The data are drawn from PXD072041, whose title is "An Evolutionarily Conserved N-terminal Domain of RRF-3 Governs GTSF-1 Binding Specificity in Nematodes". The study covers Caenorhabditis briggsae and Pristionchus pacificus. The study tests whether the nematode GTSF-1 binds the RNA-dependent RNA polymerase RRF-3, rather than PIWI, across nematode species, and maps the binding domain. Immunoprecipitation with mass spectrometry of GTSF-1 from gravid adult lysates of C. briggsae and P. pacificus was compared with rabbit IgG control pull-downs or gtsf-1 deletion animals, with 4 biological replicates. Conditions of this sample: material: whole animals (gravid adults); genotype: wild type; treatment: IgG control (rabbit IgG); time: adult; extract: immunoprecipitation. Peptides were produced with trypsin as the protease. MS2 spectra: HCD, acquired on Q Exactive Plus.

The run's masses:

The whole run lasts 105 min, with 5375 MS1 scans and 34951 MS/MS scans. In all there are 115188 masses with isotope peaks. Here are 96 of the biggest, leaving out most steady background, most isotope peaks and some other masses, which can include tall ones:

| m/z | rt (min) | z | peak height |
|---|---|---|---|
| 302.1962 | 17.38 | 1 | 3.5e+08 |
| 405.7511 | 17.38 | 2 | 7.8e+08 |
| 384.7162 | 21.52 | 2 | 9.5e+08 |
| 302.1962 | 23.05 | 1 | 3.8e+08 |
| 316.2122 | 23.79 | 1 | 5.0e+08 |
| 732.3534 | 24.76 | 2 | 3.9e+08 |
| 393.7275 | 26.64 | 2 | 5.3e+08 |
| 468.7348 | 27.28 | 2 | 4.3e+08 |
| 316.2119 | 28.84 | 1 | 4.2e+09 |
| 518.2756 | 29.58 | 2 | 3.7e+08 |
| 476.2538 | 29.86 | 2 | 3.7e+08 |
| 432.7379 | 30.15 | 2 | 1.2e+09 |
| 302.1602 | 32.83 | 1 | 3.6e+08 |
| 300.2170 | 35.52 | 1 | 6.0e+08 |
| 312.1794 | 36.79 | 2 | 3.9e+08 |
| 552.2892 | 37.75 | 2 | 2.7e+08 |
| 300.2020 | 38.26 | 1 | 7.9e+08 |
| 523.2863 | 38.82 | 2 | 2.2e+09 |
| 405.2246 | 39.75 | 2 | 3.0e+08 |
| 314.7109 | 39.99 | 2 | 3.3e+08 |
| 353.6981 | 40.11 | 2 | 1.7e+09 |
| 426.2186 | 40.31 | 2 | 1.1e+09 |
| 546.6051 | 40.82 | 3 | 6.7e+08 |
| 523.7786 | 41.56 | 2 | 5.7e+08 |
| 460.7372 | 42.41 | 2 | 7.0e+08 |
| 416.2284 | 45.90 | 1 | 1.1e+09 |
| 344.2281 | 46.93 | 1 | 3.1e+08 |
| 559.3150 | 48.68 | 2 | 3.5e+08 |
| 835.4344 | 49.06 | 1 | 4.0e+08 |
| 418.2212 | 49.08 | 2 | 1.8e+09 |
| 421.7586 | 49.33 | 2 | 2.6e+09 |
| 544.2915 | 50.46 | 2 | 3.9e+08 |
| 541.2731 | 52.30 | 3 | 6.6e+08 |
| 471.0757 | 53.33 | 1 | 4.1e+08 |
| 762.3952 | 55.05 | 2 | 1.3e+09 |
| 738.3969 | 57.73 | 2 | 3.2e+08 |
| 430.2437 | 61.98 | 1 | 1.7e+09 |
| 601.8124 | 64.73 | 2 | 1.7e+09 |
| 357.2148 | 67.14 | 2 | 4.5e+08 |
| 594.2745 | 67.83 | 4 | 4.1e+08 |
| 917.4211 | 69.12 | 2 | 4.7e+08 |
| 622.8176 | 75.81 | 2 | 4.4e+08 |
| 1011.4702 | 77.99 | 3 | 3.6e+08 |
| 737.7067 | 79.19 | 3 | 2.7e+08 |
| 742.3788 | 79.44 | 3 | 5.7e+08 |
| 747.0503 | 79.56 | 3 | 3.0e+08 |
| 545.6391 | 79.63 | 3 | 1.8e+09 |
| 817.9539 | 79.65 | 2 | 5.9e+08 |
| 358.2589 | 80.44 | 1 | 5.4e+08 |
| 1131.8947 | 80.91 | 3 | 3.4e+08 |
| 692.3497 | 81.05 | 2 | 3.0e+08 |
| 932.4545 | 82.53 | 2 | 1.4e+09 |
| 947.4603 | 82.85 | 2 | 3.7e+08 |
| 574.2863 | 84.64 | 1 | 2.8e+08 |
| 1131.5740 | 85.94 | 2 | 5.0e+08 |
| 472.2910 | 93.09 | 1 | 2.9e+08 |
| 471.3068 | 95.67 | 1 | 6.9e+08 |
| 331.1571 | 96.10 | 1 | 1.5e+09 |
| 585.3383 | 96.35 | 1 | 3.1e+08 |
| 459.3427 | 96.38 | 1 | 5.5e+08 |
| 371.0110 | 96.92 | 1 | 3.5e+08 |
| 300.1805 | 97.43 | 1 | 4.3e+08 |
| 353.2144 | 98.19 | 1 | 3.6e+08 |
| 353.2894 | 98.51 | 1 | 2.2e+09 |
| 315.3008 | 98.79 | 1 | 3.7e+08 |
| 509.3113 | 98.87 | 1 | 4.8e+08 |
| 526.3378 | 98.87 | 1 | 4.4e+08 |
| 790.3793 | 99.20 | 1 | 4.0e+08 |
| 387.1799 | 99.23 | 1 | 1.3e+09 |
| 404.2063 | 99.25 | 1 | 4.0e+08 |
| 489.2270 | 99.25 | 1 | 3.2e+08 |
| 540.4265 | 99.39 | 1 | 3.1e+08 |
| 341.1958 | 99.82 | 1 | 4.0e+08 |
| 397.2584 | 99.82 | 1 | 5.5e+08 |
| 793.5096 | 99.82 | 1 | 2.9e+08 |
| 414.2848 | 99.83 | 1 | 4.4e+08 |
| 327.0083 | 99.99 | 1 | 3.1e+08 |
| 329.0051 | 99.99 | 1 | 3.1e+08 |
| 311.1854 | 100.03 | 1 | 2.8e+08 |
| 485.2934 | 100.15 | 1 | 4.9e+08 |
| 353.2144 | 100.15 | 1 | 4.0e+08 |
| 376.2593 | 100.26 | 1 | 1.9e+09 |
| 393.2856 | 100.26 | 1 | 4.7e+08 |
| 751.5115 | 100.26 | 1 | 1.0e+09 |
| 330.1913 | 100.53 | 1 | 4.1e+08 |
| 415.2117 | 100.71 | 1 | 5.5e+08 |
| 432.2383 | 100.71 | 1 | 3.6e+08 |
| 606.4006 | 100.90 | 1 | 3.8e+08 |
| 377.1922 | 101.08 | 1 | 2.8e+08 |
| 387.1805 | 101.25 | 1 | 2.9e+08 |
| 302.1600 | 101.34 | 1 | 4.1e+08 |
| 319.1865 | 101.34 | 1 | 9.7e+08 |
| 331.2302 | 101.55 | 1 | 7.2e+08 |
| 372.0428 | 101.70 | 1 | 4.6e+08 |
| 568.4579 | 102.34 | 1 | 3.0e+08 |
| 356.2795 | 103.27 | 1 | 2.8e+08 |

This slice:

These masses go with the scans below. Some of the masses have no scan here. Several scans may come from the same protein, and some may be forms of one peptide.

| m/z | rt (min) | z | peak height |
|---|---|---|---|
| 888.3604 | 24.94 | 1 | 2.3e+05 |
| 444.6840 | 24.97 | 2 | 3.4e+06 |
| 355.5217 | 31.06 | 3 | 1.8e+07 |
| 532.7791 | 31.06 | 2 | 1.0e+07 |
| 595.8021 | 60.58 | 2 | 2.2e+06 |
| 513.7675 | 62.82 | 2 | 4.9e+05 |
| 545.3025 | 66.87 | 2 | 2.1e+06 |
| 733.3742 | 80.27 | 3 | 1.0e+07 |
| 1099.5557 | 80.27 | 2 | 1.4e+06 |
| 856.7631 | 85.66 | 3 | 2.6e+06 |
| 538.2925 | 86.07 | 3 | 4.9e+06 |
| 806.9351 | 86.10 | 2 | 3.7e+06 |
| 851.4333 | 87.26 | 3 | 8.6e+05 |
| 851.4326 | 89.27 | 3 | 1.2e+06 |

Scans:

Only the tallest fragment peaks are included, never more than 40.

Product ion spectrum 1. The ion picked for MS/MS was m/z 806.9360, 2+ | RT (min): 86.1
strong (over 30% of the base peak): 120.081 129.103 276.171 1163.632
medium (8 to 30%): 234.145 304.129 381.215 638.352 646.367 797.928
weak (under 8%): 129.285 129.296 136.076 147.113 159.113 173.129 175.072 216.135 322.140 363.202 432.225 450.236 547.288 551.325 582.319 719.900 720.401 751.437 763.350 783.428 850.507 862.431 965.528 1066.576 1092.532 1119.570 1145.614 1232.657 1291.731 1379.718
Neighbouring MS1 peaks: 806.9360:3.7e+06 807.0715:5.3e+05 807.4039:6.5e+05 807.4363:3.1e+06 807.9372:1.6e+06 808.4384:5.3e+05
Peak identities: 147.11: y1 +K; 234.15: y2 +S; 381.22: y3 +F; 551.33: y5 +GI; 638.35: y6 +S; 751.44: y7 +L; 850.51: y8 +V; 965.53: y9 +D; 1066.58: y10 +T; 1163.63: y11 +P; 582.32: y11^2; 1291.73: y12 +K; 646.37: y12^2; 719.90: y13^2 +F; 175.07: b2 +SS; 322.14: b3 +F; 450.24: b4 +K; 547.29: b5 +P; 862.43: b8 +TDV; 1119.57: b11 +LSG; 1232.66: b12 +I; 1379.72: b13 +F; 129.10: y1-18; 216.14: y2-18; 363.20: y3-18; 1145.61: y11-18; 304.13: b3-18; 432.23: b4-18; 797.93: p-18^2; 276.17: internal FK; 120.08: immonium F; 720.40: y13^2+i
ID: SSFKPTDVLSGIFSK
Assignment confidence: almost certain, 99%
From: Uncharacterized protein (WBGene00111438, A0A454XUG5, Pristionchus pacificus)

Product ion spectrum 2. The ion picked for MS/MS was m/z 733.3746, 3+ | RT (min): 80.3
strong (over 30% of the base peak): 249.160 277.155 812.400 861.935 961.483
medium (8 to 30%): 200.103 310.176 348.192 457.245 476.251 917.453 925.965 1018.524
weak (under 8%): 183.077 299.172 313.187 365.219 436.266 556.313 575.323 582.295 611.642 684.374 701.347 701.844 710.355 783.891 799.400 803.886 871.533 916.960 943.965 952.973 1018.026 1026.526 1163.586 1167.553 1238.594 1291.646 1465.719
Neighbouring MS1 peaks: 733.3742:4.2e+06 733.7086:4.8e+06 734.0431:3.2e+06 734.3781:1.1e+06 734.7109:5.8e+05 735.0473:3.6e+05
Peak identities: 310.18: y2 +YK; 457.25: y3 +F; 556.31: y4 +V; 684.37: y5 +Q; 799.40: y6 +D; 1026.53: y8 +NI; 1163.59: y9 +H; 582.30: y9^2; 1291.65: y10 +Q; 710.36: y11^2 +Q; 783.89: y12^2 +F; 812.40: y13^2 +G; 861.94: y14^2 +V; 925.97: y15^2 +Q; 961.48: y16^2 +A; 1018.03: y17^2 +L; 277.16: b2 +YL; 348.19: b3 +A; 476.25: b4 +Q; 575.32: b5 +V; 701.35: y11-18^2; 701.84: y11-17^2; 803.89: y13-17^2; 916.96: y15-18^2; 917.45: y15-17^2; 952.97: y16-17^2; 249.16: a2; 200.10: internal AQ; 299.17: internal AQV; 313.19: internal LAQ; 1018.52: y17^2+i
ID: YLAQVGFQQHNIDQVFYK
Assignment confidence: almost certain, 99%
From: Uncharacterized protein (WBGene00111438, A0A454XUG5, Pristionchus pacificus)

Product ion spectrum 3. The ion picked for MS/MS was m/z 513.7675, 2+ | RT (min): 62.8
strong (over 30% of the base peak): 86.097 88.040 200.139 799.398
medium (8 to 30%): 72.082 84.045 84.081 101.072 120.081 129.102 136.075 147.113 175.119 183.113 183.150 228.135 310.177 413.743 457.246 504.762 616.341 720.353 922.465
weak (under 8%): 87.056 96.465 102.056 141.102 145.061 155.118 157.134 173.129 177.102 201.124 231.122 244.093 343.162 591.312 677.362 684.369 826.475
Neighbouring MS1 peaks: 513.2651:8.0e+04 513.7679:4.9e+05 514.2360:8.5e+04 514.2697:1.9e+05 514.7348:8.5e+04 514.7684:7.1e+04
Against scan 2, this peptide measures about 1171.58 Da lighter. Recurring here: that scan's y2, y3, y5 and y6.
Peak identities: 147.11: y1 +K; 310.18: y2 +Y; 457.25: y3 +F; 684.37: y5 +QV; 799.40: y6 +D; 228.14: b2 +NI; 343.16: b3 +D; 129.10: y1-18; 87.06: a1; 200.14: a2; 504.76: p-18^2; 244.09: internal DQ; 72.08: immonium V; 84.05: immonium Q-17; 84.08: immonium K-17; 86.10: immonium L/I; 88.04: immonium D; 101.07: immonium Q; 120.08: immonium F; 136.08: immonium Y
ID: NIDQVFYK
Assignment confidence: almost certain, 98%
From: Uncharacterized protein (WBGene00111438, A0A454XUG5, Pristionchus pacificus)

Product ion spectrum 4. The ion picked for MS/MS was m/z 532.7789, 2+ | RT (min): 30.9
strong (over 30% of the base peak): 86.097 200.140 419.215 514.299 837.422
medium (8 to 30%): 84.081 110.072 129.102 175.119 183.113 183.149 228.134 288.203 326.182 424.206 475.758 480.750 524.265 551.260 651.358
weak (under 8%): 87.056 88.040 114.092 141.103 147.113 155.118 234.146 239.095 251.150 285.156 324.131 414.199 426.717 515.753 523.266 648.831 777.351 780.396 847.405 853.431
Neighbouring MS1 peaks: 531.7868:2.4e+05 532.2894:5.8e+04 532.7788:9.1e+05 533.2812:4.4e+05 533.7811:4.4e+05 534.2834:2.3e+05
Peak identities: 175.12: y1 +R; 288.20: y2 +I; 514.30: y4 +PE; 651.36: y5 +H; 326.18: y5^2; 780.40: y6 +E; 837.42: y7 +G; 419.22: y7^2; 475.76: y8^2 +I; 228.13: b2 +NI; 285.16: b3 +G; 414.20: b4 +E; 551.26: b5 +H; 777.35: b7 +PE; 87.06: a1; 200.14: a2; 523.27: a5; 524.27: p-17^2; 324.13: internal GEH; 86.10: immonium L/I; 110.07: immonium H
ID: NIGEHPEIR
Assignment confidence: almost certain, 99%
From: Uncharacterized protein (WBGene00111438, A0A454XUG5, Pristionchus pacificus)

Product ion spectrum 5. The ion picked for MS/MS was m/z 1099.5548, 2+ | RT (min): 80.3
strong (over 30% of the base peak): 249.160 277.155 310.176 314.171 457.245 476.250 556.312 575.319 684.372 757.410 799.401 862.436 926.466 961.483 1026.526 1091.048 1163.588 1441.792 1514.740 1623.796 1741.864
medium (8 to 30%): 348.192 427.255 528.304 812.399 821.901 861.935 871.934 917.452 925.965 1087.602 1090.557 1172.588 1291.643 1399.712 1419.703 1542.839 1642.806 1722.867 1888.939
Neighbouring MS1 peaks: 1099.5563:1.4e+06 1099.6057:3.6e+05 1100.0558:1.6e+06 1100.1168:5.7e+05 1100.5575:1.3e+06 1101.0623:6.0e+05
Same neutral mass as scan 2, in a different charge state and at about the same time. The peaks in common include scan 2's y6, y8, y9, y10, y13^2, y14^2, y15^2 and y16^2.
Peak identities: 310.18: y2 +YK; 457.25: y3 +F; 556.31: y4 +V; 684.37: y5 +Q; 799.40: y6 +D; 1026.53: y8 +NI; 1163.59: y9 +H; 1291.64: y10 +Q; 1419.70: y11 +Q; 1623.80: y13 +GF; 812.40: y13^2; 1722.87: y14 +V; 861.94: y14^2; 925.97: y15^2 +Q; 961.48: y16^2 +A; 277.16: b2 +YL; 348.19: b3 +A; 476.25: b4 +Q; 575.32: b5 +V; 1172.59: b10; 1399.71: b12 +NI; 1514.74: b13 +D; 1642.81: b14 +Q; 821.90: b14^2; 1741.86: b15 +V; 1888.94: b16 +F; 917.45: y15-17^2; 862.44: b15-18^2; 249.16: a2; 1090.56: p-18^2; 1091.05: p-17^2; 926.47: y15^2+i
ID: YLAQVGFQQHNIDQVFYK
Assignment confidence: almost certain, 99%
From: Uncharacterized protein (WBGene00111438, A0A454XUG5, Pristionchus pacificus)

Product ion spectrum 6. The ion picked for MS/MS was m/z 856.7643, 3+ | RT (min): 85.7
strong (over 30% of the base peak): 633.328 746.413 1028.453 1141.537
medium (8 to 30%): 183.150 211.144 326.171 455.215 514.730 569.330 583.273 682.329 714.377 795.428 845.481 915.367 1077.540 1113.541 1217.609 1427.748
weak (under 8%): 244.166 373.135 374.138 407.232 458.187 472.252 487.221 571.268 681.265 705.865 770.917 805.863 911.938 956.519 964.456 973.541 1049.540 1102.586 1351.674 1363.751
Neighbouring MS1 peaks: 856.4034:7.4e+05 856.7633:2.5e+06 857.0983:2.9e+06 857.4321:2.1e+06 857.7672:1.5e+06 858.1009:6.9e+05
Peak identities: 407.23: y3 +M(+15.99)IK; 633.33: y5 +PE; 746.41: y6 +I; 845.48: y7 +V; 973.54: y8 +Q; 1102.59: y9 +E; 1217.61: y10 +D; 1427.75: y12 +PI; 714.38: y12^2; 770.92: y13^2 +L; 681.27: b5; 915.37: b7 +YA; 458.19: b7^2; 1028.45: b8 +L; 514.73: b8^2; 1141.54: b9 +L; 571.27: b9^2; 1351.67: b11 +PI; 911.94: b15^2; 569.33: y5-64; 956.52: y8-17; 1363.75: y12-64; 705.87: y12-17^2; 964.46: b8-64; 1077.54: b9-64; 1113.54: a9; 183.15: internal LP-28; 211.14: internal LP; 326.17: internal PID; 373.14: internal DEQ; 374.14: internal PEM(+15.99); 455.22: internal PIDE; 487.22: internal IPEM(+15.99); 583.27: internal PIDEQ
ID: FRDM(+15.99)DYALLPIDEQVIPEM(+15.99)IK
Assignment confidence: almost certain, 99%
From: Uncharacterized protein (WBGene00111438, A0A454XUG5, Pristionchus pacificus)

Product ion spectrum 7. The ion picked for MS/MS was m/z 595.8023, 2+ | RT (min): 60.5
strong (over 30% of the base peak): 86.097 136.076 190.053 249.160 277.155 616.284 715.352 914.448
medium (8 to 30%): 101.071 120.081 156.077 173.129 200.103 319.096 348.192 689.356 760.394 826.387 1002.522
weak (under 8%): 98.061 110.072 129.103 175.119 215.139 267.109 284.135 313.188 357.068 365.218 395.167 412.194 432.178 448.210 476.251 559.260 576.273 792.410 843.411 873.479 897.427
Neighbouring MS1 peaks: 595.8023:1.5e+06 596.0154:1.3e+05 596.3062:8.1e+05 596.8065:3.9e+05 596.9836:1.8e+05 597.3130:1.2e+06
Against scan 5, this peptide measures about 1007.50 Da lighter. Recurring here: scan 5's b2, b3 and b4. Moved by the same mass: that scan's y10 to 284.14 (y2 here), y11 to 412.19 (y3 here), y13 to 616.28 (y5 here), y14 to 715.35 (y6 here).
Peak identities: 156.08: y1 +H; 284.14: y2 +Q; 412.19: y3 +Q; 559.26: y4 +F; 616.28: y5 +G; 715.35: y6 +V; 843.41: y7 +Q; 914.45: y8 +A; 277.16: b2 +YL; 348.19: b3 +A; 476.25: b4 +Q; 267.11: y2-17; 395.17: y3-17; 826.39: y7-17; 897.43: y8-17; 249.16: a2; 200.10: internal AQ; 313.19: internal LAQ; 86.10: immonium L/I; 101.07: immonium Q; 110.07: immonium H; 120.08: immonium F; 136.08: immonium Y
ID: YLAQVGFQQH
Assignment confidence: almost certain, 99%
From: Uncharacterized protein (WBGene00111438, A0A454XUG5, Pristionchus pacificus)

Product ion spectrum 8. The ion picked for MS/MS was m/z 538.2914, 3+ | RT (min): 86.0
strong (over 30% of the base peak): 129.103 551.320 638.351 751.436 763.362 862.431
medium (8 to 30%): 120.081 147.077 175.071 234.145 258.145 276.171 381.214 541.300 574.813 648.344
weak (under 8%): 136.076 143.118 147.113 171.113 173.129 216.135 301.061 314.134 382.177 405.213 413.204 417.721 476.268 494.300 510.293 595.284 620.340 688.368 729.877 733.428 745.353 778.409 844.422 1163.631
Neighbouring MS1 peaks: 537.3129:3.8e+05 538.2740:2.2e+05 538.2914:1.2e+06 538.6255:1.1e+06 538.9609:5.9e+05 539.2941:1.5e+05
Same neutral mass as scan 1, at another charge and at about the same time. Shared peaks include that scan's b8, y1, y2, y3, y5, y6, y7 and y11.
Peak identities: 147.11: y1 +K; 234.15: y2 +S; 381.21: y3 +F; 494.30: y4 +I; 551.32: y5 +G; 638.35: y6 +S; 751.44: y7 +L; 1163.63: y11; 175.07: b2 +SS; 763.36: b7; 862.43: b8 +V; 129.10: y1-18; 216.14: y2-18; 620.34: y6-18; 733.43: y7-18; 745.35: b7-18; 844.42: b8-18; 147.08: a2; 143.12: internal GI-28; 171.11: internal GI; 258.15: internal LSG; 276.17: internal FK; 314.13: internal PTD; 405.21: internal SGIF; 413.20: internal PTDV; 120.08: immonium F
ID: SSFKPTDVLSGIFSK
Assignment confidence: almost certain, 99%
From: Uncharacterized protein (WBGene00111438, A0A454XUG5, Pristionchus pacificus)

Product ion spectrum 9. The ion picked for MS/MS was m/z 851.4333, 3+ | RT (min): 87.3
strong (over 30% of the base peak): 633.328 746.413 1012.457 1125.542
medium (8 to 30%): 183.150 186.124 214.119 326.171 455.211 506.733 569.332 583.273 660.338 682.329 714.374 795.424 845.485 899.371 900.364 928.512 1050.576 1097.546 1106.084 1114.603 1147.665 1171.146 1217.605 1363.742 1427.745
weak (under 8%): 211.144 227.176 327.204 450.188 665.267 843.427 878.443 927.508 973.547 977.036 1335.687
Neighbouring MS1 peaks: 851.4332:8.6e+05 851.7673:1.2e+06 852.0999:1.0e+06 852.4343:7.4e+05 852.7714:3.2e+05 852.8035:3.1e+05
Relative to scan 6, the neutral mass is about 15.99 Da lighter. Shared peaks include scan 6's y5, y6, y7, y8, y10, y12 and y12^2. Moved by the same mass, divided by the ion's charge: scan 6's b5 to 665.27, b7 to 899.37, b7^2 to 450.19, b8 to 1012.46, b8^2 to 506.73.
Peak identities: 633.33: y5; 746.41: y6 +I; 845.49: y7 +V; 973.55: y8 +Q; 1217.61: y10 +DE; 1427.75: y12 +PI; 714.37: y12^2; 665.27: b5; 899.37: b7 +YA; 450.19: b7^2; 1012.46: b8 +L; 506.73: b8^2; 1125.54: b9 +L; 1335.69: b11 +PI; 569.33: y5-64; 1363.74: y12-64; 1097.55: a9; 183.15: internal LP-28; 211.14: internal LP; 227.18: internal LL; 326.17: internal PID; 455.21: internal PIDE; 583.27: internal PIDEQ
ID: FRDMDYALLPIDEQVIPEM(+15.99)IK
Assignment confidence: highly likely, 90%
From: Uncharacterized protein (WBGene00111438, A0A454XUG5, Pristionchus pacificus)

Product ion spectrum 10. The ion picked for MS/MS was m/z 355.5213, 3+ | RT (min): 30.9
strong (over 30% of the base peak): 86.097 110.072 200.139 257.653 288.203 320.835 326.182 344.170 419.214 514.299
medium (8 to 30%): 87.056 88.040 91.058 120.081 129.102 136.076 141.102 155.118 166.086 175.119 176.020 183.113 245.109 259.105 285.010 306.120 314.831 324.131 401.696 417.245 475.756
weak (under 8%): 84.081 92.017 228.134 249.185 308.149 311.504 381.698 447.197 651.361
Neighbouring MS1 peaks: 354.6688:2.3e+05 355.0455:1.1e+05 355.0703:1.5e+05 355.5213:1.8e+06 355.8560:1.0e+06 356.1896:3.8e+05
The same neutral mass as scan 4, in a different charge state and at about the same time. Shared peaks include scan 4's b2, y1, y2, y4, y5, y5^2, y7^2 and y8^2.
Peak identities: 175.12: y1 +R; 288.20: y2 +I; 417.25: y3 +E; 514.30: y4 +P; 257.65: y4^2; 651.36: y5 +H; 326.18: y5^2; 419.21: y7^2 +GE; 475.76: y8^2 +I; 228.13: b2 +NI; 381.70: y6-18^2; 87.06: a1; 200.14: a2; 306.12: internal GEH-18; 324.13: internal GEH; 86.10: immonium L/I; 110.07: immonium H
ID: NIGEHPEIR
Assignment confidence: almost certain, 99%
From: Uncharacterized protein (WBGene00111438, A0A454XUG5, Pristionchus pacificus)

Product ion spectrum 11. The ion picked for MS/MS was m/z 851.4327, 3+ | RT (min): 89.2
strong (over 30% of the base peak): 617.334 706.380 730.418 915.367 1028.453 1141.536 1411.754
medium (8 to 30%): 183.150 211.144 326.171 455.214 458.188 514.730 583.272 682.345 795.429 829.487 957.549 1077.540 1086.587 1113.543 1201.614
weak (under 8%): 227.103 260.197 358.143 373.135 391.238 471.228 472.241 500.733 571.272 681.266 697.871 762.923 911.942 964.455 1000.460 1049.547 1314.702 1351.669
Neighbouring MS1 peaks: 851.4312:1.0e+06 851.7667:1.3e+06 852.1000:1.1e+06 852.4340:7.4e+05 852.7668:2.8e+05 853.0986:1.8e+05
Compared with scan 6, this peptide measures about 15.99 Da lighter. The peaks in common include scan 6's b7, b7^2, b8, b8^2, b9, b9^2, b11 and b15^2. Moved by the same mass: that scan's y3 to 391.24, y5 to 617.33, y6 to 730.42, y7 to 829.49, y8 to 957.55.
Peak identities: 260.20: y2 +IK; 391.24: y3 +M; 617.33: y5 +PE; 730.42: y6 +I; 829.49: y7 +V; 957.55: y8 +Q; 1086.59: y9 +E; 1201.61: y10 +D; 1314.70: y11 +I; 1411.75: y12 +P; 706.38: y12^2; 762.92: y13^2 +L; 681.27: b5; 915.37: b7 +YA; 458.19: b7^2; 1028.45: b8 +L; 514.73: b8^2; 1141.54: b9 +L; 571.27: b9^2; 1351.67: b11 +PI; 911.94: b15^2; 697.87: y12-17^2; 964.46: b8-64; 1077.54: b9-64; 1000.46: a8; 1113.54: a9; 183.15: internal LP-28; 211.14: internal LP; 227.10: internal PE; 326.17: internal PID; 358.14: internal PEM; 373.14: internal DEQ; 455.21: internal PIDE; 471.23: internal IPEM; 583.27: internal PIDEQ; 682.35: internal PIDEQV
ID: FRDM(+15.99)DYALLPIDEQVIPEMIK
Assignment confidence: almost certain, 99%
From: Uncharacterized protein (WBGene00111438, A0A454XUG5, Pristionchus pacificus)

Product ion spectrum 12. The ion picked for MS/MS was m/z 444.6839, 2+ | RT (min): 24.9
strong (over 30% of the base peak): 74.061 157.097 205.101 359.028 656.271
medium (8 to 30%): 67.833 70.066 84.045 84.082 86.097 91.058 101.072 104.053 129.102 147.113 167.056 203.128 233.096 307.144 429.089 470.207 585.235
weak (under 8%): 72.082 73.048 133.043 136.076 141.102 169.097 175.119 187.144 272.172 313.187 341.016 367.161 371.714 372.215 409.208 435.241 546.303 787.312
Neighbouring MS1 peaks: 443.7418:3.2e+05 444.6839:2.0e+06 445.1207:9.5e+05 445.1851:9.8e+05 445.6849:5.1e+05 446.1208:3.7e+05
Peak identities: 147.11: y1 +K; 307.14: y2 +C(+57.02); 470.21: y3 +Y; 585.24: y4 +D; 656.27: y5 +A; 787.31: y6 +M; 233.10: b2 +TM; 129.10: y1-18; 74.06: a1; 205.10: a2; 84.08: immonium K-17; 104.05: immonium M; 133.04: immonium C(cam); 136.08: immonium Y
ID: TMADYC(+57.02)K
Assignment confidence: almost certain, 99%
From: Uncharacterized protein (WBGene00111438, A0A454XUG5, Pristionchus pacificus)

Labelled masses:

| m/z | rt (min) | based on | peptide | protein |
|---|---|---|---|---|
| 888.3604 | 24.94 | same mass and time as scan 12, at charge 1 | TMADYC(+57.02)K | Uncharacterized protein (A0A454XUG5) |
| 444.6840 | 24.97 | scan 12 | TMADYC(+57.02)K | Uncharacterized protein (A0A454XUG5) |
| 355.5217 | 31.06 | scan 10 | NIGEHPEIR | Uncharacterized protein (A0A454XUG5) |
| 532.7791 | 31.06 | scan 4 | NIGEHPEIR | Uncharacterized protein (A0A454XUG5) |
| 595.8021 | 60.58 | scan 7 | YLAQVGFQQH | Uncharacterized protein (A0A454XUG5) |
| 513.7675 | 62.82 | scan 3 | NIDQVFYK | Uncharacterized protein (A0A454XUG5) |
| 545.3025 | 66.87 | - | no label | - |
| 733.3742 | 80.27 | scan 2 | YLAQVGFQQHNIDQVFYK | Uncharacterized protein (A0A454XUG5) |
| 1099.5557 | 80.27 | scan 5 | YLAQVGFQQHNIDQVFYK | Uncharacterized protein (A0A454XUG5) |
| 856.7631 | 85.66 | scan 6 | FRDM(+15.99)DYALLPIDEQVIPEM(+15.99)IK | Uncharacterized protein (A0A454XUG5) |
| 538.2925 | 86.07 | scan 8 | SSFKPTDVLSGIFSK | Uncharacterized protein (A0A454XUG5) |
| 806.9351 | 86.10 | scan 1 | SSFKPTDVLSGIFSK | Uncharacterized protein (A0A454XUG5) |
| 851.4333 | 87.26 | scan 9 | FRDMDYALLPIDEQVIPEM(+15.99)IK | Uncharacterized protein (A0A454XUG5) |
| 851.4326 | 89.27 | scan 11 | FRDM(+15.99)DYALLPIDEQVIPEMIK | Uncharacterized protein (A0A454XUG5) |

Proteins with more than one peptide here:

- Scans 1, 2, 3, 4, 5, 6, 7, 8, 9, 10, 11 and 12: 7 peptides of Uncharacterized protein (WBGene00111438, A0A454XUG5, Pristionchus pacificus). These scans cover residues 613-621, 674-680, 745-762, 782-796 and 817-837 of its 1709 residues.